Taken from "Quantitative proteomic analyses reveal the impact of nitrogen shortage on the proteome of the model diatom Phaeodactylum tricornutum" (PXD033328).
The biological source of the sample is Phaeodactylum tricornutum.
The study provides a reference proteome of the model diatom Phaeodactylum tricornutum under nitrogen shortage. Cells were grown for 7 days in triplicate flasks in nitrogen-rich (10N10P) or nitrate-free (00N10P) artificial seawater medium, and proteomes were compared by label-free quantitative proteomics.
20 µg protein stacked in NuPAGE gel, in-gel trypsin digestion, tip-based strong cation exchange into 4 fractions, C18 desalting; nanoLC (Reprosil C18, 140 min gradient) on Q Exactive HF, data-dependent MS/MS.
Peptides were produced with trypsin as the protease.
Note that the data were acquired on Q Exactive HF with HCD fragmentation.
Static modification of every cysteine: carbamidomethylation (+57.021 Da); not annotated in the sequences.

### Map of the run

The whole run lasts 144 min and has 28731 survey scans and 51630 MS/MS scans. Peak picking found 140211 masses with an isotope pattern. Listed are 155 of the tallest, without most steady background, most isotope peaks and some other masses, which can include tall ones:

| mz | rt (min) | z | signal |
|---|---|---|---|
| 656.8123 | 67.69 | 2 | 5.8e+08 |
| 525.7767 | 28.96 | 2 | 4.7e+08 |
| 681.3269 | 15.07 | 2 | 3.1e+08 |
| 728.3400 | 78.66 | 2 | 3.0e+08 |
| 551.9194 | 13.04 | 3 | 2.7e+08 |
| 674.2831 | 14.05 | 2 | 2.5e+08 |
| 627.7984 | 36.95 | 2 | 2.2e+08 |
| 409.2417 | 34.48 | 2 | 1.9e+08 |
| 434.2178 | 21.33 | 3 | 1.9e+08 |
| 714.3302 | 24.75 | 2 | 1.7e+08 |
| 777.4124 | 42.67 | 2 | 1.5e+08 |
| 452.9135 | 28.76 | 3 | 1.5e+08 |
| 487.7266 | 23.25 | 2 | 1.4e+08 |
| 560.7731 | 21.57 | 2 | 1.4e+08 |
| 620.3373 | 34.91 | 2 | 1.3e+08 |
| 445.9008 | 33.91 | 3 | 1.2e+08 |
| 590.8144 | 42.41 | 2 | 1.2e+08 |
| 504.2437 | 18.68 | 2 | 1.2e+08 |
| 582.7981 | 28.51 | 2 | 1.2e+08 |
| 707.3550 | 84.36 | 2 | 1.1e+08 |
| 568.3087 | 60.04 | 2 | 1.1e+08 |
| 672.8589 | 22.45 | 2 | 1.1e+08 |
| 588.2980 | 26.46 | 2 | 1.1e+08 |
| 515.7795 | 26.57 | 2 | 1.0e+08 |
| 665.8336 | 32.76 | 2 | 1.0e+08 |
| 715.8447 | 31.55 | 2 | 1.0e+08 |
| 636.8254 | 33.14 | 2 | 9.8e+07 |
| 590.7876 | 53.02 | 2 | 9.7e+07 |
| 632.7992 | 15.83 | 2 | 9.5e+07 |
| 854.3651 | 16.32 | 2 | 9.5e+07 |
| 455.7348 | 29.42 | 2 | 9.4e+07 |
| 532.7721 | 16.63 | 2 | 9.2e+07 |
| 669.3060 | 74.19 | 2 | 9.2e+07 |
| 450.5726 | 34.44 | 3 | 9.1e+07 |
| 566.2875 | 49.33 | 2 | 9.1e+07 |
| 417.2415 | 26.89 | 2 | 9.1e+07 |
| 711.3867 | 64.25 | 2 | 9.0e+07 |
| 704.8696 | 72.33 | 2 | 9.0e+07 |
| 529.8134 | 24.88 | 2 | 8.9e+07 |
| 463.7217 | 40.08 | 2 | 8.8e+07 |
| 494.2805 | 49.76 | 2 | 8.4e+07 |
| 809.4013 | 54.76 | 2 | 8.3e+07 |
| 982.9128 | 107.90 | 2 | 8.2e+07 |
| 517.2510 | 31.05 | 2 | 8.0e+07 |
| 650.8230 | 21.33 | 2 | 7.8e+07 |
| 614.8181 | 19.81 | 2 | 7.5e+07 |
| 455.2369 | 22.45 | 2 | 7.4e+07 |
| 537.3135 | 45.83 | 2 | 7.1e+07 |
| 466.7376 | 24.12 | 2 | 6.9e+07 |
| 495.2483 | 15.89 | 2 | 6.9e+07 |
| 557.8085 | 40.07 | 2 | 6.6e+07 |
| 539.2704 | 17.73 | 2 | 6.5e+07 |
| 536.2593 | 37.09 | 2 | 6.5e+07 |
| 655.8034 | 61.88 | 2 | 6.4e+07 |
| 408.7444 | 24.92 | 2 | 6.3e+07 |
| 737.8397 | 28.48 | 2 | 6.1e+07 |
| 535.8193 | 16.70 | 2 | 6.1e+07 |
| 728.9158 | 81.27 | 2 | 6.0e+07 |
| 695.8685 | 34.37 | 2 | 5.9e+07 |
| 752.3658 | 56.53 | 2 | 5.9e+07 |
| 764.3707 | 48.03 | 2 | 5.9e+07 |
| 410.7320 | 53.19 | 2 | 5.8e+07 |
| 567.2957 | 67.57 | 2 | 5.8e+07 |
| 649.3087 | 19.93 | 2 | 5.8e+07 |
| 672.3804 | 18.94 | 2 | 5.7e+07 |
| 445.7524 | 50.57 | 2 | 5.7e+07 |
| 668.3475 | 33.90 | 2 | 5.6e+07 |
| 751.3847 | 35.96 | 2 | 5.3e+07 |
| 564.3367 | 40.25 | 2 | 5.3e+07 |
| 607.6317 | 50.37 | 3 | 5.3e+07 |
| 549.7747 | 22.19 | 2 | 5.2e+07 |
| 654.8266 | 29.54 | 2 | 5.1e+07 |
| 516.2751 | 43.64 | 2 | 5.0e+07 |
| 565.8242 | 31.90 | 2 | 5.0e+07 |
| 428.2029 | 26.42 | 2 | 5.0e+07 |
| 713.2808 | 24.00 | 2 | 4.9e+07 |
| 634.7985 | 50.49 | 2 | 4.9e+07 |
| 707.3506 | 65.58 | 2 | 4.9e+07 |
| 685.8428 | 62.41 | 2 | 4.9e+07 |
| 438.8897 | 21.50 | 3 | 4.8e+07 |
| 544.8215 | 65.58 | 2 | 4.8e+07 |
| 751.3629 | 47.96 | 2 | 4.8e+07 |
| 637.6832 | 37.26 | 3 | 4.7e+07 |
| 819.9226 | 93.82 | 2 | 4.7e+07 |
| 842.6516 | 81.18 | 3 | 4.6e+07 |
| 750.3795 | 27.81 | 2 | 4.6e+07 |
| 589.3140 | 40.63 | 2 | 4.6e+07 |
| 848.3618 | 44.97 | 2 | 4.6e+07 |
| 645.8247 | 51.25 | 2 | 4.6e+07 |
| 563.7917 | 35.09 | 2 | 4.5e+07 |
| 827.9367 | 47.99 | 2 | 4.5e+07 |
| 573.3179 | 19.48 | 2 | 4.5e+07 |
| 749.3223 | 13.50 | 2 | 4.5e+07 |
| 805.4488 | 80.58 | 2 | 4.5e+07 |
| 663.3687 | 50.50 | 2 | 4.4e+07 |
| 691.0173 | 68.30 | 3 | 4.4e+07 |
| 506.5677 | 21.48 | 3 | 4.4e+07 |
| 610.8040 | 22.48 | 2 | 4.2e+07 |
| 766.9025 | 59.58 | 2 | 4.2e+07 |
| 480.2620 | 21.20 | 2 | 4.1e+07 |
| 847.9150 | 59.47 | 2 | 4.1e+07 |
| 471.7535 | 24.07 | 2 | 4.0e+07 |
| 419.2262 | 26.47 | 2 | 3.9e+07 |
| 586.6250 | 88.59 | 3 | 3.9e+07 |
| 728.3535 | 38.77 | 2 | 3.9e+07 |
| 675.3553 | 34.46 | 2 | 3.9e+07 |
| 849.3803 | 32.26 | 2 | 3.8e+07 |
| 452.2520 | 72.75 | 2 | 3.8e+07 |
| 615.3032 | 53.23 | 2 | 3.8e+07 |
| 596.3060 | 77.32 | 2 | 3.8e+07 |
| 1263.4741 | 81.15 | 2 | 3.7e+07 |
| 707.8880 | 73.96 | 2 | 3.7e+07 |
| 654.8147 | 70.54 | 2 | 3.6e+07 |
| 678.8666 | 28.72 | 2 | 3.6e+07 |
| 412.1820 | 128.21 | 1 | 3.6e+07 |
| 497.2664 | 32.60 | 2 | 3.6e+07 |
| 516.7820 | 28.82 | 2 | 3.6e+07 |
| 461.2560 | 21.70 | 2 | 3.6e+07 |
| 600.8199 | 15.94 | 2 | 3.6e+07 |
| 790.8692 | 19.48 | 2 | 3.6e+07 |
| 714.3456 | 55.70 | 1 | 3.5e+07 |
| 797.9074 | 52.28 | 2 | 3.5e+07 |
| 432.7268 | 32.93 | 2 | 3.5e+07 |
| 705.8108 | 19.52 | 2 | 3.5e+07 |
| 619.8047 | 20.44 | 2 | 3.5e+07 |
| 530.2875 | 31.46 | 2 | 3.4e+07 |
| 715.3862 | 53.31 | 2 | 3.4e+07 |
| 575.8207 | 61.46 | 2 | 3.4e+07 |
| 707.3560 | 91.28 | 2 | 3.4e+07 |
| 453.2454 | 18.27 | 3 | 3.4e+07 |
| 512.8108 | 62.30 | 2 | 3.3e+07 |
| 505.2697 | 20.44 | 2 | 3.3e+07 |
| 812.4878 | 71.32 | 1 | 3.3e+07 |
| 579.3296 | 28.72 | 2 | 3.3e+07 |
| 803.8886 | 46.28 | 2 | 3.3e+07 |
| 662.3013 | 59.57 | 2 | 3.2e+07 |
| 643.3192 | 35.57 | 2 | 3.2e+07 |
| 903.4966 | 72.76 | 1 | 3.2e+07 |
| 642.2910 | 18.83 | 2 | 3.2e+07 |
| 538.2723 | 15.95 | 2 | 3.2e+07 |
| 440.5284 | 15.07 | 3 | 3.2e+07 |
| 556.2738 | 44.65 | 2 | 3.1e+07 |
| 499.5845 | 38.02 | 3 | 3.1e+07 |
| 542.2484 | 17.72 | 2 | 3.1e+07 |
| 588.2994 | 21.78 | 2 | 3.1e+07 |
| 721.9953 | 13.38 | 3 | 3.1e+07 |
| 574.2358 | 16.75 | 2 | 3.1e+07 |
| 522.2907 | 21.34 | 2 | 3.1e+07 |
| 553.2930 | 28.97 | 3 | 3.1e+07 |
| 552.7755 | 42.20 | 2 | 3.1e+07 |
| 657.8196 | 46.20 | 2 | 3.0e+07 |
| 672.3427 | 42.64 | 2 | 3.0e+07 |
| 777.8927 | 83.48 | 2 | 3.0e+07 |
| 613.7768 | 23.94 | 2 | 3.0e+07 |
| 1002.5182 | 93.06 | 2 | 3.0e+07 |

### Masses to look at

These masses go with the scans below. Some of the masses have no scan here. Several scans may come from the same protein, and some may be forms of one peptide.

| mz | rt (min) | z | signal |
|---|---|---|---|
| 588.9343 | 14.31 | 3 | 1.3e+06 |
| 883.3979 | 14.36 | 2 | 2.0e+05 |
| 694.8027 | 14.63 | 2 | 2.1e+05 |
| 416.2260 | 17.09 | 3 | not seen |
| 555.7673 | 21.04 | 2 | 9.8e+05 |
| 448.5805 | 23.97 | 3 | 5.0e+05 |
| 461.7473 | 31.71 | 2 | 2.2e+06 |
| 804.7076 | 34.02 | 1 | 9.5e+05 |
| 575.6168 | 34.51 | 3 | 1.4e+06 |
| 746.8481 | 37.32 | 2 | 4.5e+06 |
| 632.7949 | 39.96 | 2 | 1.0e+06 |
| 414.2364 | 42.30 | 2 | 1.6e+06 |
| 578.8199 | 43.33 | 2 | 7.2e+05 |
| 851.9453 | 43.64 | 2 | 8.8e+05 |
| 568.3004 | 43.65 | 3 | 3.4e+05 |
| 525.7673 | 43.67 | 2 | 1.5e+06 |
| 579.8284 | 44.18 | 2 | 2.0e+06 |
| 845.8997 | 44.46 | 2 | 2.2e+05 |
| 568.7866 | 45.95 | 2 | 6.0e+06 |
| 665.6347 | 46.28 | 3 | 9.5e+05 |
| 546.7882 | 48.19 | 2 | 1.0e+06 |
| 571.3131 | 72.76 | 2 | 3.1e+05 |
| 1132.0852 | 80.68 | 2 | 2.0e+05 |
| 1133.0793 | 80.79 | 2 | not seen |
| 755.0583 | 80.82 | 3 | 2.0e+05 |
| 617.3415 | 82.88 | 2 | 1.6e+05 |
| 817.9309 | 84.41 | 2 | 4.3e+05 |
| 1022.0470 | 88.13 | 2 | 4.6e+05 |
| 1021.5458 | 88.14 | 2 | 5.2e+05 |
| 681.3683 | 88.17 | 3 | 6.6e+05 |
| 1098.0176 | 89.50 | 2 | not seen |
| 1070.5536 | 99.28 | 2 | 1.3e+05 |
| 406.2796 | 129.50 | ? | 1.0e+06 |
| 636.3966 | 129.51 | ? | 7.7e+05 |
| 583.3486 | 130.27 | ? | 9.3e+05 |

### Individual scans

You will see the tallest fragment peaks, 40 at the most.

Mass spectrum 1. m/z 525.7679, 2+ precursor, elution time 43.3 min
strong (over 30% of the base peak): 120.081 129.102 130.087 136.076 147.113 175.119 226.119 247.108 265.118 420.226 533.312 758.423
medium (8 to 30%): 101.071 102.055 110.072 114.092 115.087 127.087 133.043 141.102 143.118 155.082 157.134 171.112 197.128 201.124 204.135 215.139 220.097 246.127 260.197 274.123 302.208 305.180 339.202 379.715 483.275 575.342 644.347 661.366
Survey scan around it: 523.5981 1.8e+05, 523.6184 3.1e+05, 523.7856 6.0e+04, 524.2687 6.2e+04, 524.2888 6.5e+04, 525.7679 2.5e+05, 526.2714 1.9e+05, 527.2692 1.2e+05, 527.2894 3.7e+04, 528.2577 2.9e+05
Fragment annotation:
- 147.113: y1 +K
- 260.197: y2 +I
- 420.226: y3 +C
- 533.312: y4 +L
- 661.366: y5 +Q
- 758.423: y6 +P
- 379.715: y6²⁺
- 129.102: y1-H2O
- 130.087: y1-NH3
- 644.347: y5-NH3
- 102.055: a1
- 265.118: a2
- 226.119: int PQ
- 246.127: int LC-CO
- 274.123: int LC
- 339.202: int PQL
- 101.071: imm Q
- 133.043: imm C(cam)
- 136.076: imm Y
Ranked matches:
* EYPQLCIK | fairly high
Protein: HSF-type DNA-binding domain-containing protein (PHATRDRAFT_48325, B7G6R2)

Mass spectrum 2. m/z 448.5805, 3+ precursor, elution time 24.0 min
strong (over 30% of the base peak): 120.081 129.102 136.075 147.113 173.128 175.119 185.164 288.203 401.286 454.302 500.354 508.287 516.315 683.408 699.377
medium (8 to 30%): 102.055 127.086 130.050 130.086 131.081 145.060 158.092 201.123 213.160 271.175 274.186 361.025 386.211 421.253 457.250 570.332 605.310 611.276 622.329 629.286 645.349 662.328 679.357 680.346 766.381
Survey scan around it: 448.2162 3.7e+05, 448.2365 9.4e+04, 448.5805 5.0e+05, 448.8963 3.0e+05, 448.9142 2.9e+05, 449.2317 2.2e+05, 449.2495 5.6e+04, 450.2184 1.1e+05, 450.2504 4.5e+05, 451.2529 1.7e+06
Fragment annotation:
- 175.119: y1 +R
- 288.203: y2 +L
- 401.286: y3 +I
- 500.354: y4 +V
- 158.092: y1-NH3
- 271.175: y2-NH3
- 131.081: a2
Ranked matches:
* ASDNKNDVVILR | fairly high
Protein: Uncharacterized protein (PHATRDRAFT_26173, B7FUC8)

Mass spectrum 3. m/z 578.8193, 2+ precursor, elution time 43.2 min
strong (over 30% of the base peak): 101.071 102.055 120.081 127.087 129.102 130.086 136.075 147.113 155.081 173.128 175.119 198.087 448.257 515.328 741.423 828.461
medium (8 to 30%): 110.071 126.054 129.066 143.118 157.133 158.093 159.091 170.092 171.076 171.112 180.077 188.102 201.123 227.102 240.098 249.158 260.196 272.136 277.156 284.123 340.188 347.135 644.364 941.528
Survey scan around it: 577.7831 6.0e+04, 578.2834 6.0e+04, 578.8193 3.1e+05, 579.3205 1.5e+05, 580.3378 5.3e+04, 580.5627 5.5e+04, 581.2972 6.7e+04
Fragment annotation:
- 175.119: y1 +R
- 515.328: y4 +LLN
- 644.364: y5 +E
- 741.423: y6 +P
- 828.461: y7 +S
- 941.528: y8 +L
- 158.093: y1-NH3
- 272.136: y2-NH3
- 198.087: b2-H2O
- 101.071: a1
- 188.102: a2
- 340.188: int PEL
- 102.055: imm E
Ranked matches:
* QSLSPELLNR | high
Protein: Uncharacterized protein (PHATRDRAFT_26173, B7FUC8)

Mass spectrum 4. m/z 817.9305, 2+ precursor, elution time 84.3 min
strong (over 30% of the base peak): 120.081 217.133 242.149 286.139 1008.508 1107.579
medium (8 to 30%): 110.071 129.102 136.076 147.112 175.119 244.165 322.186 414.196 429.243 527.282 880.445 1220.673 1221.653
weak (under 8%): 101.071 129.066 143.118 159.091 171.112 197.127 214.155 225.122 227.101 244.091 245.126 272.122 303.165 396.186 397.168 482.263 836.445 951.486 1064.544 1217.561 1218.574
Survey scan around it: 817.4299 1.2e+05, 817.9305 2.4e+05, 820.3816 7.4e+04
Fragment annotation:
- 175.119: y1 +R
- 322.186: y2 +F
- 880.445: y7
- 951.486: y8 +A
- 1008.508: y9 +G
- 1107.579: y10 +V
- 1220.673: y11 +L
- 286.139: b3 +GDL
- 414.196: b4 +Q
- 527.282: b5 +L
- 396.186: b4-H2O
- 397.168: b4-NH3
- 129.066: int GA
- 214.155: int LQ-CO
- 242.149: int LQ
- 244.091: int NE
- 101.071: imm Q
- 120.081: imm F
Ranked matches:
* GDLQLVGATTLNEFR selected as M+1 | high
Protein: Uncharacterized protein (PHATRDRAFT_26173, B7FUC8)

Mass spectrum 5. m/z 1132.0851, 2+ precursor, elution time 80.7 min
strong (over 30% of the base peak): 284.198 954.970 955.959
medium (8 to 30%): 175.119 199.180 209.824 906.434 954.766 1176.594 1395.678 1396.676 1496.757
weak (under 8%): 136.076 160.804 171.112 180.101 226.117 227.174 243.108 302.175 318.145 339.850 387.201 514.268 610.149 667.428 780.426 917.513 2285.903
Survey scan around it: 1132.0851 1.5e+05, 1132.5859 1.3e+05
Fragment annotation:
- 175.119: y1 +R
- 917.513: y9
- 1395.678: y13
- 906.434: y17²⁺
- 954.970: y18²⁺ +P
- 227.174: b2 +LI
- 284.198: b3 +G
- 199.180: a2
- 171.112: int IG
- 226.117: int GAP
- 318.145: int PGY
- 514.268: int PPGYV
- 136.076: imm Y
- 1396.676: y13 iso1
Ranked matches:
* LIGAPPGYVGYEEGGVLTESVR | fairly high
Protein: Uncharacterized protein (PHATRDRAFT_26173, B7FUC8)

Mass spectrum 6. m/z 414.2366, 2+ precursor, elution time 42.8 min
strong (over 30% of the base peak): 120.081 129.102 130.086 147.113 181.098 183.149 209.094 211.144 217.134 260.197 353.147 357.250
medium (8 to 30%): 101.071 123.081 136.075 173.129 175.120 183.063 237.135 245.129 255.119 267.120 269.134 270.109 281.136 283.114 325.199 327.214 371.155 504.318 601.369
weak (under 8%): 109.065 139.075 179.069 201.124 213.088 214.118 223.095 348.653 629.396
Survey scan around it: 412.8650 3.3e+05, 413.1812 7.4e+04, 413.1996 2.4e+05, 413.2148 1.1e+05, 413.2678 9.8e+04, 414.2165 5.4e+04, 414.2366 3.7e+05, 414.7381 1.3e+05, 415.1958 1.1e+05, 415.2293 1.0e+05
Fragment annotation:
- 147.113: y1 +K
- 260.197: y2 +L
- 357.250: y3 +P
- 504.318: y4 +F
- 601.369: y5 +P
- 129.102: y1-H2O
- 130.086: y1-NH3
- 209.094: b2-H2O
- 183.149: int PL-CO
- 211.144: int PL
- 217.134: int PF-CO
- 245.129: int PF
- 120.081: imm F
Ranked matches:
* EPPFPLK | fairly high
Protein: HSF-type DNA-binding domain-containing protein (PHATRDRAFT_48325, B7G6R2)

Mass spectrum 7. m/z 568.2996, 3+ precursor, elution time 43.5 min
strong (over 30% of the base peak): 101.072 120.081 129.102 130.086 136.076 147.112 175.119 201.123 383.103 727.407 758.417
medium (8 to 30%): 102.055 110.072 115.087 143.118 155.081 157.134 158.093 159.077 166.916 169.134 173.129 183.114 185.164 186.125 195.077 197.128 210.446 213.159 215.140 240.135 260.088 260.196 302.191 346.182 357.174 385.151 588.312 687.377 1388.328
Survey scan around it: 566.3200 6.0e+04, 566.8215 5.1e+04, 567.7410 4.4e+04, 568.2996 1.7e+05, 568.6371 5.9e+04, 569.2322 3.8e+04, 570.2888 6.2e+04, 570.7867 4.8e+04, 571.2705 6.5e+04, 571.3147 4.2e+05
Fragment annotation:
- 175.119: y1 +R
- 346.182: y3 +GN
- 588.312: y5 +IE
- 687.377: y6 +V
- 758.417: y7 +A
- 158.093: y1-NH3
- 115.087: a2
- 101.072: imm Q
- 102.055: imm E
- 136.076: imm Y
Ranked matches:
* AAQVYGQQVAVIEGNR | fairly high
Protein: Glutathione reductase (Gsr_1, B7G9Q1)

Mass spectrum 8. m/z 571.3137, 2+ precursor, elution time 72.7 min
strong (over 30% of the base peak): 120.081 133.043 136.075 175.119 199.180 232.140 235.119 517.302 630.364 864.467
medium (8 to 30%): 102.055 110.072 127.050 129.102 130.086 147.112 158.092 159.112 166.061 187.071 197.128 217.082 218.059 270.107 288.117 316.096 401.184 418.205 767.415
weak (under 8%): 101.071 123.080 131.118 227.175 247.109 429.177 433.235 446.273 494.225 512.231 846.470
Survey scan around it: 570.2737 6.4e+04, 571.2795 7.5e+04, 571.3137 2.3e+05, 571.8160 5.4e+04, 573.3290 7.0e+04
Fragment annotation:
- 175.119: y1 +R
- 446.273: y4 +TVA
- 517.302: y5 +A
- 846.470: y8 +DTL
- 512.231: b5
- 158.092: y1-NH3
- 494.225: b5-H2O
- 197.128: a2
- 101.071: imm Q
Ranked matches:
* (pyro)-QIADTLATVAR | fairly high
Protein: MPN domain-containing protein (PTTT1_LOCUS51676, A0A8J9TEL0)

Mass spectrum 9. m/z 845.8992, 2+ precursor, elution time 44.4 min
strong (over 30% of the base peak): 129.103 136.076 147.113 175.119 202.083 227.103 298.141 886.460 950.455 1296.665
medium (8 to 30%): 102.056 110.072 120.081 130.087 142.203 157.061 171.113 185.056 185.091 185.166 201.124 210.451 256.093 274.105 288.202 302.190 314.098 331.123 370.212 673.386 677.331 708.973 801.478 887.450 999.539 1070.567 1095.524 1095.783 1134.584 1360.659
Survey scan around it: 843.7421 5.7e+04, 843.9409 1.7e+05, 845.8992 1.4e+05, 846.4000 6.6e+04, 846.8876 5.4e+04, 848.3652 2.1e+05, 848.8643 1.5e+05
Fragment annotation:
- 175.119: y1 +R
- 288.202: y2 +I
- 677.331: y5 +NQM(ox)
- 950.455: y7 +CL
- 1134.584: y9 +AI
- 1360.659: y11 +PE
- 202.083: b2 +SN
- 331.123: b3 +E
- 886.460: y7-CH4SO
- 999.539: y8-CH4SO
- 1296.665: y11-CH4SO
- 185.056: b2-NH3
- 314.098: b3-NH3
- 298.141: int PEA
- 102.056: imm E
Ranked matches:
* SNEPEAICLNQM(ox)IR | high
Protein: MPN domain-containing protein (PTTT1_LOCUS51676, A0A8J9TEL0)

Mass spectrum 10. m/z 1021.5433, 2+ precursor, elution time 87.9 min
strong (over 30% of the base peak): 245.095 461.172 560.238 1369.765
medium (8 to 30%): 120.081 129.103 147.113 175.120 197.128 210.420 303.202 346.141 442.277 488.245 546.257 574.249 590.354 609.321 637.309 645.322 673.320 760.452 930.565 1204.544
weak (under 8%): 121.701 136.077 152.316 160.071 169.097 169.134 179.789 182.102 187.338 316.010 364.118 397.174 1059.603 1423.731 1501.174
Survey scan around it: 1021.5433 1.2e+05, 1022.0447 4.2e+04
Fragment annotation:
- 147.113: y1 +K
- 303.202: y3 +GV
- 590.354: y6 +STV
- 760.452: y8 +GL
- 930.565: y10 +GL
- 1059.603: y11 +E
- 1369.765: y14 +PNV
- 197.128: b2 +VP
- 560.238: b5 +M(ox)TD
- 673.320: b6 +I
- 129.103: y1-H2O
- 609.321: b6-CH4SO
- 169.134: a2
- 645.322: a6
- 245.095: int PM(ox)
- 346.141: int PM(ox)T
- 364.118: int M(ox)TD
- 461.172: int PM(ox)TD
Ranked matches:
* VPM(ox)TDIPNVEGLGLSTVGVK | fairly high
Protein: Glutathione reductase (Gsr_1, B7G9Q1)

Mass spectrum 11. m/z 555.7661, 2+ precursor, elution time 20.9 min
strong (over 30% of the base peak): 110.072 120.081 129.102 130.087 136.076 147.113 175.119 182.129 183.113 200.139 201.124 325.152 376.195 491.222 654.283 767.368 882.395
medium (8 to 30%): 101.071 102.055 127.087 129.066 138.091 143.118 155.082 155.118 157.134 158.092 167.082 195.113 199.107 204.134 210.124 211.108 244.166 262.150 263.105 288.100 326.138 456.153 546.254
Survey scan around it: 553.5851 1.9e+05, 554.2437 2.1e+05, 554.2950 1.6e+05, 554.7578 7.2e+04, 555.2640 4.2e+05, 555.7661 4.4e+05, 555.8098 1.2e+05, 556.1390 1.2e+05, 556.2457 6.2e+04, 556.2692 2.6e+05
Fragment annotation: no ion series assigned
Ranked matches: unassigned

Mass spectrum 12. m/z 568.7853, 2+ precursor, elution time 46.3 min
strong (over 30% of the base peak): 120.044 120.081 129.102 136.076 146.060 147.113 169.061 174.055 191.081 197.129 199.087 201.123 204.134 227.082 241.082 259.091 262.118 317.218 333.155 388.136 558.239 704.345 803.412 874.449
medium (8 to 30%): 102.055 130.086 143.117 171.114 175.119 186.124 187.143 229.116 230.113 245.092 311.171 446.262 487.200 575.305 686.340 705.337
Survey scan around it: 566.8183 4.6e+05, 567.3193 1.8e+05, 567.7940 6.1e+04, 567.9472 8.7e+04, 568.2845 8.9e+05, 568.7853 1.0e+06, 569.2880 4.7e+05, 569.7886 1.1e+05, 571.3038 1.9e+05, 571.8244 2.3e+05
Fragment annotation:
- 147.113: y1 +K
- 129.102: y1-H2O
- 130.086: y1-NH3
- 197.129: b2-H2O
- 187.143: a2
- 102.055: imm E
Ranked matches:
* LTELWM(ox)AEK | low
* NFESKTPEGK | very low
Different peptides fit this precursor.
Protein: Uncharacterized protein (PHATRDRAFT_26173, B7FUC8), if the peptide is right

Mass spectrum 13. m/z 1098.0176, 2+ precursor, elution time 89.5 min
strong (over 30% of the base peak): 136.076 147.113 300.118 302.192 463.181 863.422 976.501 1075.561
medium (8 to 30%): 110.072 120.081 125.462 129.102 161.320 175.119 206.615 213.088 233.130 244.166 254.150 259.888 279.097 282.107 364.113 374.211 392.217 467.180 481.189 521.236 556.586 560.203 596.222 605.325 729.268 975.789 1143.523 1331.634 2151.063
Fragment annotation:
- 147.113: y1 +K
- 392.217: y4 +SSA
- 605.325: y7 +GGV
- 863.422: y11
- 976.501: y12 +I
- 1075.561: y13 +V
- 481.189: b4
- 596.222: b5 +D
- 129.102: y1-H2O
- 213.088: b2-H2O
- 300.118: b3-H2O
- 463.181: b4-H2O
- 279.097: int YD
- 467.180: int TSYD
- 120.081: imm F
- 136.076: imm Y
Ranked matches:
* (ac)-STSYDFDYVVIGGGSGGVSSAK | fairly high
Protein: Glutathione reductase (Gsr_1, B7G9Q1)

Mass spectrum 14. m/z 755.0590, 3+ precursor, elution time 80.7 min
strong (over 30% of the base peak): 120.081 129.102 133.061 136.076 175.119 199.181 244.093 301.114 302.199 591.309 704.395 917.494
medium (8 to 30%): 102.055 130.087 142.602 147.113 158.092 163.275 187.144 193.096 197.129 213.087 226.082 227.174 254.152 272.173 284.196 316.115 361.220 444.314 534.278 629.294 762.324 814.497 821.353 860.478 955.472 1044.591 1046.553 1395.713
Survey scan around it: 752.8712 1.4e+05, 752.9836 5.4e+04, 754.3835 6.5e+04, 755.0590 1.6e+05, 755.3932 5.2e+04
The same neutral mass as scan 5, in a different charge state and at about the same time. Shared peaks include scan 5's b2, b3, y1 and y9.
Fragment annotation:
- 175.119: y1 +R
- 361.220: y3 +SV
- 591.309: y5 +TE
- 704.395: y6 +L
- 860.478: y8 +GV
- 917.494: y9 +G
- 1046.553: y10 +E
- 227.174: b2 +LI
- 284.196: b3 +G
- 158.092: y1-NH3
- 199.181: a2
- 226.082: int EGG-H2O
- 244.093: int EGG
- 316.115: int EEG
- 102.055: imm E
- 136.076: imm Y
Ranked matches:
* LIGAPPGYVGYEEGGVLTESVR | fairly high
Protein: Uncharacterized protein (PHATRDRAFT_26173, B7FUC8)

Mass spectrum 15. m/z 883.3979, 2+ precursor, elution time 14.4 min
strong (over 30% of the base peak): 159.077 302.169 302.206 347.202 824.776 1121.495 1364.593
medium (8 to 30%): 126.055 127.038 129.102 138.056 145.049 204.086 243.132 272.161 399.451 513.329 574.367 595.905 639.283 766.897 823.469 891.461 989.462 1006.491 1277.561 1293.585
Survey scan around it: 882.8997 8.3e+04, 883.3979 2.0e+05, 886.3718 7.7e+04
Fragment annotation:
- 347.202: y3 +ATR
- 574.367: y5 +KV
- 891.461: y8 +SDD
- 1006.491: y9 +D
- 1121.495: y10 +D
- 1364.593: y12 +NE
- 159.077: b2 +SA
- 272.161: b3 +L
- 989.462: y9-NH3
Ranked matches:
* SALENEDDSDDKVATR selected as M+1 | high
Protein: Uncharacterized protein (PHATRDRAFT_26173, B7FUC8)

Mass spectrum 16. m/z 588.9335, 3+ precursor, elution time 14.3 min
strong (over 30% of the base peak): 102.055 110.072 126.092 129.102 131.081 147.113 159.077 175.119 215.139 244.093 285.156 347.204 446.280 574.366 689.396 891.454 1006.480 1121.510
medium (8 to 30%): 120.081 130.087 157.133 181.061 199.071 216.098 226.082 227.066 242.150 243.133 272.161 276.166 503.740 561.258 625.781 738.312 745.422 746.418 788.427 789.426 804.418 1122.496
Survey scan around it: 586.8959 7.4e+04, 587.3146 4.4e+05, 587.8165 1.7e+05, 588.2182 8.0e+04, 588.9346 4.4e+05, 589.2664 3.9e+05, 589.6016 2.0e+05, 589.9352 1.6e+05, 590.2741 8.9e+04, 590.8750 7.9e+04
Fragment annotation:
- 175.119: y1 +R
- 276.166: y2 +T
- 347.204: y3 +A
- 574.366: y5 +KV
- 689.396: y6 +D
- 804.418: y7 +D
- 891.454: y8 +S
- 1006.480: y9 +D
- 503.740: y9²⁺
- 1121.510: y10 +D
- 561.258: y10²⁺
- 625.781: y11²⁺ +E
- 159.077: b2 +SA
- 272.161: b3 +L
- 738.312: y13-H2O²⁺
- 131.081: a2
- 215.139: int LE-CO
- 216.098: int EN-CO
- 226.082: int EN-H2O
- 243.133: int LE
- 244.093: int EN
- 102.055: imm E
Ranked matches:
* SALENEDDSDDKVATR | high
Protein: Uncharacterized protein (PHATRDRAFT_26173, B7FUC8)

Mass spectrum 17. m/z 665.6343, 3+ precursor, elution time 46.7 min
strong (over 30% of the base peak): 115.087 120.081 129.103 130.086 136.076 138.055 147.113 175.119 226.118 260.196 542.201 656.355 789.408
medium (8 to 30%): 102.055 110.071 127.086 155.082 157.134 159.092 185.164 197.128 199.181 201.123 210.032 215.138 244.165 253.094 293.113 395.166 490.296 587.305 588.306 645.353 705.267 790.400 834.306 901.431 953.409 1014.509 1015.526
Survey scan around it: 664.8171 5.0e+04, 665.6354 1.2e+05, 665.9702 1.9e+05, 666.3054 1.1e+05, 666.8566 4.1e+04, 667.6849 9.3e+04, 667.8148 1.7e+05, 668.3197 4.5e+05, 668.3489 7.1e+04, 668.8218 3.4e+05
Fragment annotation:
- 175.119: y1 +R
- 490.296: y4 +TTI
- 789.408: y7 +PSD
- 1014.509: y9 +PQ
- 253.094: b2 +HD
- 395.166: b4 +AA
- 542.201: b5 +M(ox)
- 705.267: b6 +Y
- 834.306: b7 +E
- 587.305: y5-H2O
- 588.306: y5-NH3
- 197.128: int TI-H2O
- 215.138: int TI
- 226.118: int PQ
- 293.113: int YE
- 102.055: imm E
- 110.071: imm H
- 120.081: imm F
- 136.076: imm Y
Ranked matches:
* HDAAM(ox)YEFPQPSDTTIR | high
Protein: Glutathione reductase (Gsr_1, B7G9Q1)

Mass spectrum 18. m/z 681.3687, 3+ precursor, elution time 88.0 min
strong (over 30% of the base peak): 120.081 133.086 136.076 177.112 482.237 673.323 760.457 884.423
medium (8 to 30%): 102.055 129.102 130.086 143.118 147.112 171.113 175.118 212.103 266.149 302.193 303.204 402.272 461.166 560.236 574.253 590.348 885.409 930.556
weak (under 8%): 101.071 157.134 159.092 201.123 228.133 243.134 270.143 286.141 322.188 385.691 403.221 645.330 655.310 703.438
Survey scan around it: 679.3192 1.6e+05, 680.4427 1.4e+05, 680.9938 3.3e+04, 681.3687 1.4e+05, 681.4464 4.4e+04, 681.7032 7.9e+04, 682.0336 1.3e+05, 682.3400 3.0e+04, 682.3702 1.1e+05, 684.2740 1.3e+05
The same neutral mass as scan 10, in a different charge state and at about the same time. Shared peaks include scan 10's b5, b6, y1, y3, y6, y8 and y10.
Fragment annotation:
- 147.112: y1 +K
- 303.204: y3 +GV
- 402.272: y4 +V
- 590.348: y6 +ST
- 703.438: y7 +L
- 760.457: y8 +G
- 930.556: y10 +GL
- 560.236: b5
- 673.323: b6 +I
- 884.423: b8 +PN
- 129.102: y1-H2O
- 130.086: y1-NH3
- 655.310: b6-H2O
- 645.330: a6
- 228.133: int GLG
- 286.141: int VEG
- 574.253: int PM(ox)TDI
- 102.055: imm E
Ranked matches:
* VPM(ox)TDIPNVEGLGLSTVGVK | high
Protein: Glutathione reductase (Gsr_1, B7G9Q1)

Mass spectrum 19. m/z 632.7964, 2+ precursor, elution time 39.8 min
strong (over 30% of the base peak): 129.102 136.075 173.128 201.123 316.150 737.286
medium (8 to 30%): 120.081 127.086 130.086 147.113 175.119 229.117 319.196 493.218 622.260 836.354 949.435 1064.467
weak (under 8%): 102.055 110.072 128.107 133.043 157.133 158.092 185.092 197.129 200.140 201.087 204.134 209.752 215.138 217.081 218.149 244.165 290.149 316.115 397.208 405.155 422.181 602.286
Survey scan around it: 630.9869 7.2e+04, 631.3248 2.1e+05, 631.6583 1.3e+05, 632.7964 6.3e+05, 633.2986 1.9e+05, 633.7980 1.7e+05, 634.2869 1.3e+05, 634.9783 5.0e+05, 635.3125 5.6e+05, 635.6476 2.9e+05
Fragment annotation:
- 175.119: y1 +R
- 422.181: y3 +CS
- 493.218: y4 +A
- 622.260: y5 +E
- 737.286: y6 +D
- 836.354: y7 +V
- 949.435: y8 +L
- 1064.467: y9 +D
- 201.123: b2 +SI
- 316.150: b3 +D
- 158.092: y1-NH3
- 405.155: y3-NH3
- 173.128: a2
- 201.087: int EA
- 229.117: int ID
- 316.115: int DEA
- 102.055: imm E
- 133.043: imm C(cam)
Ranked matches:
* SIDLVDEACSR | high
Protein: Uncharacterized protein (PHATRDRAFT_26173, B7FUC8)

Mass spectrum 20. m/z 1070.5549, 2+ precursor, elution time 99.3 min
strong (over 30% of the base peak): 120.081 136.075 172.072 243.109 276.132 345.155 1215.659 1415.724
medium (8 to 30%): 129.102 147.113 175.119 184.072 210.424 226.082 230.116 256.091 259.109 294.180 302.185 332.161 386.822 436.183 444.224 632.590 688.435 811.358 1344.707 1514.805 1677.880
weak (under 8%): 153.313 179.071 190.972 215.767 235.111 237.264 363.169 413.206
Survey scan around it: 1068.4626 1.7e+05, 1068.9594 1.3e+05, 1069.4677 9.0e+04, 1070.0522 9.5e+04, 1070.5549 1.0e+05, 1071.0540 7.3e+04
Fragment annotation:
- 175.119: y1 +R
- 688.435: y6
- 1215.659: y11
- 1344.707: y12 +E
- 1415.724: y13 +A
- 1514.805: y14 +V
- 1677.880: y15 +Y
- 276.132: b2 +FQ
- 363.169: b3 +S
- 259.109: b2-NH3
- 345.155: b3-H2O
- 444.224: b4-H2O
- 120.081: imm F
- 136.075: imm Y
Ranked matches:
* FQSVYVAEPSVEDSLSILR selected as M+1 | high
Protein: Uncharacterized protein (PHATRDRAFT_26173, B7FUC8)

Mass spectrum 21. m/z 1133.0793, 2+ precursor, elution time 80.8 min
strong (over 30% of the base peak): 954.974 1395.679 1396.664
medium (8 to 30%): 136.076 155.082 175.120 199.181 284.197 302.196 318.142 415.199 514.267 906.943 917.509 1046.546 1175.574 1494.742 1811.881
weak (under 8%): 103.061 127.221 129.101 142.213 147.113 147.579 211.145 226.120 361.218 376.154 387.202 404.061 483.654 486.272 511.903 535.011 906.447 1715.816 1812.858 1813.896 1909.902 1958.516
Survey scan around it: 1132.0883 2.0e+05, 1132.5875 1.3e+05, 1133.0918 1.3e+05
Fragment annotation:
- 175.120: y1 +R
- 361.218: y3 +SV
- 917.509: y9
- 1046.546: y10 +E
- 1395.679: y13 +GYE
- 1494.742: y14 +V
- 1811.881: y17 +PGY
- 906.447: y17²⁺
- 954.974: y18²⁺ +P
- 284.197: b3 +LIG
- 199.181: a2
- 155.082: int PG
- 226.120: int GAP
- 415.199: int PPGY
- 514.267: int PPGYV
- 136.076: imm Y
- 906.943: y17²⁺ iso1
Ranked matches:
* LIGAPPGYVGYEEGGVLTESVR selected as M+2 | fairly high
Protein: Uncharacterized protein (PHATRDRAFT_26173, B7FUC8)

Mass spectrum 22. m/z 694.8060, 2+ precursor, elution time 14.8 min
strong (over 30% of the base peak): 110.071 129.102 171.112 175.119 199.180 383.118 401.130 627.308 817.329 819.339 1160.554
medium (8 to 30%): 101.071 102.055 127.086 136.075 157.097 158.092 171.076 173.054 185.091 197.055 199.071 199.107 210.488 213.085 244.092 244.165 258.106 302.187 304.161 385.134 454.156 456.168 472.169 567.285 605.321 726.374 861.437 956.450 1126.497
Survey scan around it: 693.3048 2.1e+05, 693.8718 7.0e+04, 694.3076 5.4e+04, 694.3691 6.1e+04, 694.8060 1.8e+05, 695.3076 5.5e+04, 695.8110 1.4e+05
Fragment annotation:
- 175.119: y1 +R
- 304.161: y2 +E
- 627.308: y5 +PPE
- 726.374: y6 +V
- 199.107: b2 +TP
- 158.092: y1-NH3
- 1126.497: y10-CH4SO
- 171.112: a2
- 102.055: imm E
Ranked matches:
* TPSM(ox)DDVPPEER | high
Protein: Uncharacterized protein (PTTT1_LOCUS22402, A0A8J9S4Z5)

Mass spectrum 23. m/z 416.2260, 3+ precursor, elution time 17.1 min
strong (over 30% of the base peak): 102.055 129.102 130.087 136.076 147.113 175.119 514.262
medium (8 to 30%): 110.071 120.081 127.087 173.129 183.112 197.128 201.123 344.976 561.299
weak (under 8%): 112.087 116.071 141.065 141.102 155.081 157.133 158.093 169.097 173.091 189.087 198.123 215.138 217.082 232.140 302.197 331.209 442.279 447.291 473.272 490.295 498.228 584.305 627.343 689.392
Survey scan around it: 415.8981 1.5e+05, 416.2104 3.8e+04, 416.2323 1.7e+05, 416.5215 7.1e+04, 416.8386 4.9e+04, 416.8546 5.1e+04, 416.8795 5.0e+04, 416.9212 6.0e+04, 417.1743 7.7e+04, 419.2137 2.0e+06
Fragment annotation:
- 175.119: y1 +R
- 232.140: y2 +G
- 331.209: y3 +V
- 561.299: y5 +TE
- 689.392: y6 +K
- 158.093: y1-NH3
- 102.055: a1
- 201.123: a2
- 112.087: imm R-NH3
Ranked matches:
* EVSELKTEVGR | fairly high
Protein: Uncharacterized protein (PHATRDRAFT_26173, B7FUC8)

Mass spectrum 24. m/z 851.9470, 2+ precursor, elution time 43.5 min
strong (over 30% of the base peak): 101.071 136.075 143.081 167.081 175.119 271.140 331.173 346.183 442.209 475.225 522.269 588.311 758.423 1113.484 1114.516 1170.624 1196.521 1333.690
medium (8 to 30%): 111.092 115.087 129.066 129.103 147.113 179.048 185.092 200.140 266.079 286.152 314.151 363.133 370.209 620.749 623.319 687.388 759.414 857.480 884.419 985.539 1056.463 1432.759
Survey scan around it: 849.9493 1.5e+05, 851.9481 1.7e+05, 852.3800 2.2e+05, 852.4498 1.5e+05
The same neutral mass as scan 7, in a different charge state and at about the same time. Shared peaks include that scan's y1, y3, y5, y6 and y7.
Fragment annotation:
- 175.119: y1 +R
- 346.183: y3 +GN
- 475.225: y4 +E
- 588.311: y5 +I
- 687.388: y6 +V
- 758.423: y7 +A
- 857.480: y8 +V
- 985.539: y9 +Q
- 1170.624: y11 +GQ
- 1333.690: y12 +Y
- 1432.759: y13 +V
- 143.081: b2 +AA
- 271.140: b3 +Q
- 370.209: b4 +V
- 115.087: a2
- 101.071: imm Q
- 136.075: imm Y
Ranked matches:
* AAQVYGQQVAVIEGNR | high
Protein: Glutathione reductase (Gsr_1, B7G9Q1)

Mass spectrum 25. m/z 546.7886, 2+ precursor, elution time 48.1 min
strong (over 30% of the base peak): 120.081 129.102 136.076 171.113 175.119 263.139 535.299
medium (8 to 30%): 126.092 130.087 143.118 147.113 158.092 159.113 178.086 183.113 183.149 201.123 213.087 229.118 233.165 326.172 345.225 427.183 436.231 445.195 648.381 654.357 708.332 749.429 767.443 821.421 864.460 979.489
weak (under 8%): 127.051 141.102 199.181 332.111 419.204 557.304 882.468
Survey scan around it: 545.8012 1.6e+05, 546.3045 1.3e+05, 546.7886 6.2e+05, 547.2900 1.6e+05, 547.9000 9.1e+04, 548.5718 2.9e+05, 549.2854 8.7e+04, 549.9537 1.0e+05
Fragment annotation:
- 175.119: y1 +R
- 436.231: y3 +FN
- 535.299: y4 +V
- 648.381: y5 +I
- 749.429: y6 +T
- 864.460: y7 +D
- 979.489: y8 +D
- 229.118: b2 +ID
- 445.195: b4 +DT
- 158.092: y1-NH3
- 419.204: y3-NH3
- 427.183: b4-H2O
- 201.123: a2
- 332.111: int DDT
- 120.081: imm F
Ranked matches:
* IDDTIVFNR | high
Protein: Uncharacterized protein (PHATRDRAFT_26173, B7FUC8)

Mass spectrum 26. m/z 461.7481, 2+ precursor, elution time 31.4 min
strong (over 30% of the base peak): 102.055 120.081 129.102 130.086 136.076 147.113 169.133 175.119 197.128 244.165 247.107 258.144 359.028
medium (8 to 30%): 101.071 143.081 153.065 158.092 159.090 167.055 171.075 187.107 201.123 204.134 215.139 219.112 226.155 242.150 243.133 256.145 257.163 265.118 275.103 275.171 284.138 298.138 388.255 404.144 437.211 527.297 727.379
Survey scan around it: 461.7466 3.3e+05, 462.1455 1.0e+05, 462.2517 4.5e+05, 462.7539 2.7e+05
Fragment annotation:
- 147.113: y1 +K
- 275.171: y2 +Q
- 388.255: y3 +L
- 129.102: y1-H2O
- 130.086: y1-NH3
- 257.163: y2-H2O
- 258.144: y2-NH3
- 275.103: b2-H2O
- 404.144: b3-H2O
- 102.055: a1
- 265.118: a2
- 101.071: imm Q
- 136.076: imm Y
Ranked matches:
* EYELLQK | low
Protein: 50S ribosomal protein L5, chloroplastic (PTTT1_LOCUS32533, A0A8J9SAR4), if the peptide is right

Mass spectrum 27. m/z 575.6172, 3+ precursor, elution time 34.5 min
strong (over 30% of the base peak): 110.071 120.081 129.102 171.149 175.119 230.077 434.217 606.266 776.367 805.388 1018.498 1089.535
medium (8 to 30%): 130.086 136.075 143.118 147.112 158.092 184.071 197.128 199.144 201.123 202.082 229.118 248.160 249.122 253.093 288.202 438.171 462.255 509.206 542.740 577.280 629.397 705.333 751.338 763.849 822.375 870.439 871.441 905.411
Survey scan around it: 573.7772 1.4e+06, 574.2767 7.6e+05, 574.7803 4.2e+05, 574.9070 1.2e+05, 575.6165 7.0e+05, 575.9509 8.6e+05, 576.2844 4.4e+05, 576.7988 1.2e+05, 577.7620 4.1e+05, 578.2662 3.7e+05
Fragment annotation:
- 175.119: y1 +R
- 434.217: y3 +CV
- 606.266: y5 +GD
- 705.333: y6 +V
- 776.367: y7 +A
- 905.411: y8 +E
- 1018.498: y9 +L
- 1089.535: y10 +A
- 763.849: y14²⁺
- 199.144: b2 +VV
- 158.092: y1-NH3
- 171.149: a2
- 253.093: int DH
- 438.171: int GQDH
- 110.071: imm H
Ranked matches:
* VVGQDHALEAVGDCVR | high
Protein: Uncharacterized protein (PHATRDRAFT_26173, B7FUC8)

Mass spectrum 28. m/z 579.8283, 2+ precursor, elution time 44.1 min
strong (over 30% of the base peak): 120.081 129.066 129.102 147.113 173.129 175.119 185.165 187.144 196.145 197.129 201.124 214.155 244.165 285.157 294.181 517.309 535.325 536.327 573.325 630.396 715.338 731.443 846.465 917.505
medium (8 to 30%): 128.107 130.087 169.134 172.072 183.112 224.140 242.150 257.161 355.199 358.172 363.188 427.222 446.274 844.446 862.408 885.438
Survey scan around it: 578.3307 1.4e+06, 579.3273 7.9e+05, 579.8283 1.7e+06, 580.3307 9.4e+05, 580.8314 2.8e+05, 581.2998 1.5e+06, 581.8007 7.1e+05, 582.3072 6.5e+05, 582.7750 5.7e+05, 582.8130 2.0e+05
Compared with scan 8, this peptide measures about 17.03 Da heavier. The peaks in common include that scan's y1, y4, y5 and y8.
Fragment annotation:
- 175.119: y1 +R
- 446.274: y4 +TVA
- 517.309: y5 +A
- 630.396: y6 +L
- 731.443: y7 +T
- 846.465: y8 +D
- 917.505: y9 +A
- 242.150: b2 +QI
- 224.140: b2-H2O
- 214.155: a2
Ranked matches:
* QIADTLATVAR | high
Protein: MPN domain-containing protein (PTTT1_LOCUS51676, A0A8J9TEL0)

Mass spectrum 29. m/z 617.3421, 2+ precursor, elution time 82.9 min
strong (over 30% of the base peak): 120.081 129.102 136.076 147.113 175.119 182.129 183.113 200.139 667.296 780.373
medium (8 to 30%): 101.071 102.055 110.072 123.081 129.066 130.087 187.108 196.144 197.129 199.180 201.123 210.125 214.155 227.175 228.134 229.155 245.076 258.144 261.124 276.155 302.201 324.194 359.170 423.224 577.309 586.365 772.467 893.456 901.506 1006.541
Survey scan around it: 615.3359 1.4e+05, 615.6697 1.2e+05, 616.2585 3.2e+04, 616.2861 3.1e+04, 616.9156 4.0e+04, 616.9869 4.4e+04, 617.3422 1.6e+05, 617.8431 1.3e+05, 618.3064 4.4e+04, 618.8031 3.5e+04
Fragment annotation:
- 147.113: y1 +K
- 276.155: y2 +E
- 423.224: y3 +F
- 667.296: y5 +DE
- 780.373: y6 +L
- 893.456: y7 +L
- 1006.541: y8 +L
- 228.134: b2 +QV
- 129.102: y1-H2O
- 130.087: y1-NH3
- 258.144: y2-H2O
- 210.125: b2-H2O
- 324.194: b3-NH3
- 101.071: a1
- 200.139: a2
- 199.180: int LL-CO
- 227.175: int LL
- 245.076: int DE
- 102.055: imm E
- 120.081: imm F
Ranked matches:
* QVLLLDEFEK | high
Protein: Uncharacterized protein (PHATRDRAFT_26173, B7FUC8)

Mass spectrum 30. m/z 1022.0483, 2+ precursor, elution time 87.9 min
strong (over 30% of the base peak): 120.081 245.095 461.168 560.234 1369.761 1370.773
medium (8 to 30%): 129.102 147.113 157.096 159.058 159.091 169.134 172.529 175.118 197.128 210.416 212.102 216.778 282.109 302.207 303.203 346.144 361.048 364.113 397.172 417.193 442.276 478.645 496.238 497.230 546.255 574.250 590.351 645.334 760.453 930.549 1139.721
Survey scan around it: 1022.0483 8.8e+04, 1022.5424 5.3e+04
Fragment annotation:
- 147.113: y1 +K
- 303.203: y3 +GV
- 590.351: y6 +STV
- 760.453: y8 +GL
- 930.549: y10 +GL
- 1369.761: y14
- 197.128: b2 +VP
- 560.234: b5 +M(ox)TD
- 129.102: y1-H2O
- 496.238: b5-CH4SO
- 169.134: a2
- 346.144: int PM(ox)T
- 364.113: int M(ox)TD
- 461.168: int PM(ox)TD
- 574.250: int PM(ox)TDI
- 1370.773: y14 iso1
Ranked matches:
* VPM(ox)TDIPNVEGLGLSTVGVK selected as M+1 | fairly high
Protein: Glutathione reductase (Gsr_1, B7G9Q1)

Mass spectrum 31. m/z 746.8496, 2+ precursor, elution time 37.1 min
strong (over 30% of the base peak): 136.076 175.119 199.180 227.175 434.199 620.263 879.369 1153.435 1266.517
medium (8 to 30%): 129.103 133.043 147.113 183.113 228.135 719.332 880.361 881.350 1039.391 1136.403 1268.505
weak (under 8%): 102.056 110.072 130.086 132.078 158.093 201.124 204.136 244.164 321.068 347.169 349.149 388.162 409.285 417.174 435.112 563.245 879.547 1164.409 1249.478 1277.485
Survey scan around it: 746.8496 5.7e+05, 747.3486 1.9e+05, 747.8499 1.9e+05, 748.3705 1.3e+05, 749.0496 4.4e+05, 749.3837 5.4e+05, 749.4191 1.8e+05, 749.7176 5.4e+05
Fragment annotation:
- 175.119: y1 +R
- 347.169: y3 +GD
- 434.199: y4 +S
- 563.245: y5 +E
- 620.263: y6 +G
- 719.332: y7 +V
- 879.369: y8 +C
- 1039.391: y9 +C
- 1153.435: y10 +N
- 1266.517: y11 +L
- 227.175: b2 +LI
- 158.093: y1-NH3
- 417.174: y4-NH3
- 1136.403: y10-NH3
- 199.180: a2
- 228.135: int LN
- 321.068: int CC
- 388.162: int LNC
- 435.112: int NCC
- 102.056: imm E
- 133.043: imm C(cam)
Ranked matches:
* LILNCCVGESGDR | high
Protein: 50S ribosomal protein L5, chloroplastic (PTTT1_LOCUS32533, A0A8J9SAR4)

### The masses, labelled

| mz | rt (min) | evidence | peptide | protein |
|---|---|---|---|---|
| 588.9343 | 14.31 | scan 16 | SALENEDDSDDKVATR | Uncharacterized protein (B7FUC8) |
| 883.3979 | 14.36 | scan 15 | SALENEDDSDDKVATR selected as M+1 | Uncharacterized protein (B7FUC8) |
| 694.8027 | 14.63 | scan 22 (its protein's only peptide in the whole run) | TPSM(ox)DDVPPEER | Uncharacterized protein (A0A8J9S4Z5) (rests on one peptide) |
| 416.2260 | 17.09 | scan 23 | EVSELKTEVGR | Uncharacterized protein (B7FUC8) |
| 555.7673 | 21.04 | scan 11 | unknown | - |
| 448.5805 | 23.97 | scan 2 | ASDNKNDVVILR | Uncharacterized protein (B7FUC8) |
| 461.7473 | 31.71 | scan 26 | EYELLQK (uncertain) | 50S ribosomal protein L5, chloroplastic (A0A8J9SAR4), if the peptide is right |
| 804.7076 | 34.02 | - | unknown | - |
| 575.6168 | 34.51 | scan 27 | VVGQDHALEAVGDCVR | Uncharacterized protein (B7FUC8) |
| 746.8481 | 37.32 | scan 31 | LILNCCVGESGDR | 50S ribosomal protein L5, chloroplastic (A0A8J9SAR4) |
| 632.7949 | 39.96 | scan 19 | SIDLVDEACSR | Uncharacterized protein (B7FUC8) |
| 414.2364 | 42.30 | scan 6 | EPPFPLK | HSF-type DNA-binding domain-containing protein (B7G6R2) |
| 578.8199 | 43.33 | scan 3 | QSLSPELLNR | Uncharacterized protein (B7FUC8) |
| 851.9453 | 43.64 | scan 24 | AAQVYGQQVAVIEGNR | Glutathione reductase (B7G9Q1) |
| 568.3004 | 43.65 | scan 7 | AAQVYGQQVAVIEGNR | Glutathione reductase (B7G9Q1) |
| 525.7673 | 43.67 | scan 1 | EYPQLCIK | HSF-type DNA-binding domain-containing protein (B7G6R2) |
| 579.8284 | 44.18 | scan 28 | QIADTLATVAR | MPN domain-containing protein (A0A8J9TEL0) |
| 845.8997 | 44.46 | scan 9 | SNEPEAICLNQM(ox)IR | MPN domain-containing protein (A0A8J9TEL0) |
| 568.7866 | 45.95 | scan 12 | LTELWM(ox)AEK (only a guess) | Uncharacterized protein (B7FUC8), if the peptide is right |
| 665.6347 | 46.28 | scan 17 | HDAAM(ox)YEFPQPSDTTIR | Glutathione reductase (B7G9Q1) |
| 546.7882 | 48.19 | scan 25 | IDDTIVFNR | Uncharacterized protein (B7FUC8) |
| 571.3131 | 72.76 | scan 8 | (pyro)-QIADTLATVAR | MPN domain-containing protein (A0A8J9TEL0) |
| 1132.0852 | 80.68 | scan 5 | LIGAPPGYVGYEEGGVLTESVR | Uncharacterized protein (B7FUC8) |
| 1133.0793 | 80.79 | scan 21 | LIGAPPGYVGYEEGGVLTESVR selected as M+2 | Uncharacterized protein (B7FUC8) |
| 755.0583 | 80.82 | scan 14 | LIGAPPGYVGYEEGGVLTESVR | Uncharacterized protein (B7FUC8) |
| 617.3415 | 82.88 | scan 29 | QVLLLDEFEK | Uncharacterized protein (B7FUC8) |
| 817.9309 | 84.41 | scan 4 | GDLQLVGATTLNEFR selected as M+1 | Uncharacterized protein (B7FUC8) |
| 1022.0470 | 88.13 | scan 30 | VPM(ox)TDIPNVEGLGLSTVGVK selected as M+1 | Glutathione reductase (B7G9Q1) |
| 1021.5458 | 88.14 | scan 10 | VPM(ox)TDIPNVEGLGLSTVGVK | Glutathione reductase (B7G9Q1) |
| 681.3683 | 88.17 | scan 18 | VPM(ox)TDIPNVEGLGLSTVGVK | Glutathione reductase (B7G9Q1) |
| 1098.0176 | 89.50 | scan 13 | (ac)-STSYDFDYVVIGGGSGGVSSAK | Glutathione reductase (B7G9Q1) |
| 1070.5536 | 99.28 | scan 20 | FQSVYVAEPSVEDSLSILR selected as M+1 | Uncharacterized protein (B7FUC8) |
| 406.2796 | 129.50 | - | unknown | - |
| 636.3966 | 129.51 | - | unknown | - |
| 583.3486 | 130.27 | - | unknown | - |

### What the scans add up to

- Scans 1 and 6: 2 peptides of HSF-type DNA-binding domain-containing protein (PHATRDRAFT_48325, B7G6R2). These scans cover residues 359-365 and 442-449 of its 670 residues.
- Scans 2, 3, 4, 5, 14, 15, 16, 19, 20, 21, 23, 25, 27 and 29: 11 peptides of Uncharacterized protein (PHATRDRAFT_26173, B7FUC8). These scans cover residues 158-172, 184-202, 241-251, 278-293, 300-310, 425-440, 501-522, 527-536, 604-622 and 730-741 of its 768 residues. Scan 12 may belong here too.
- Scans 7, 10, 13, 17, 18, 24 and 30: 4 peptides of Glutathione reductase (Gsr_1, B7G9Q1). These scans cover residues 2-23, 25-40, 68-84 and 276-295 of its 507 residues.
- Scans 8, 9 and 28: 2 peptides of MPN domain-containing protein (PTTT1_LOCUS51676, A0A8J9TEL0). These scans cover residues 161-174 and 227-237 of its 280 residues.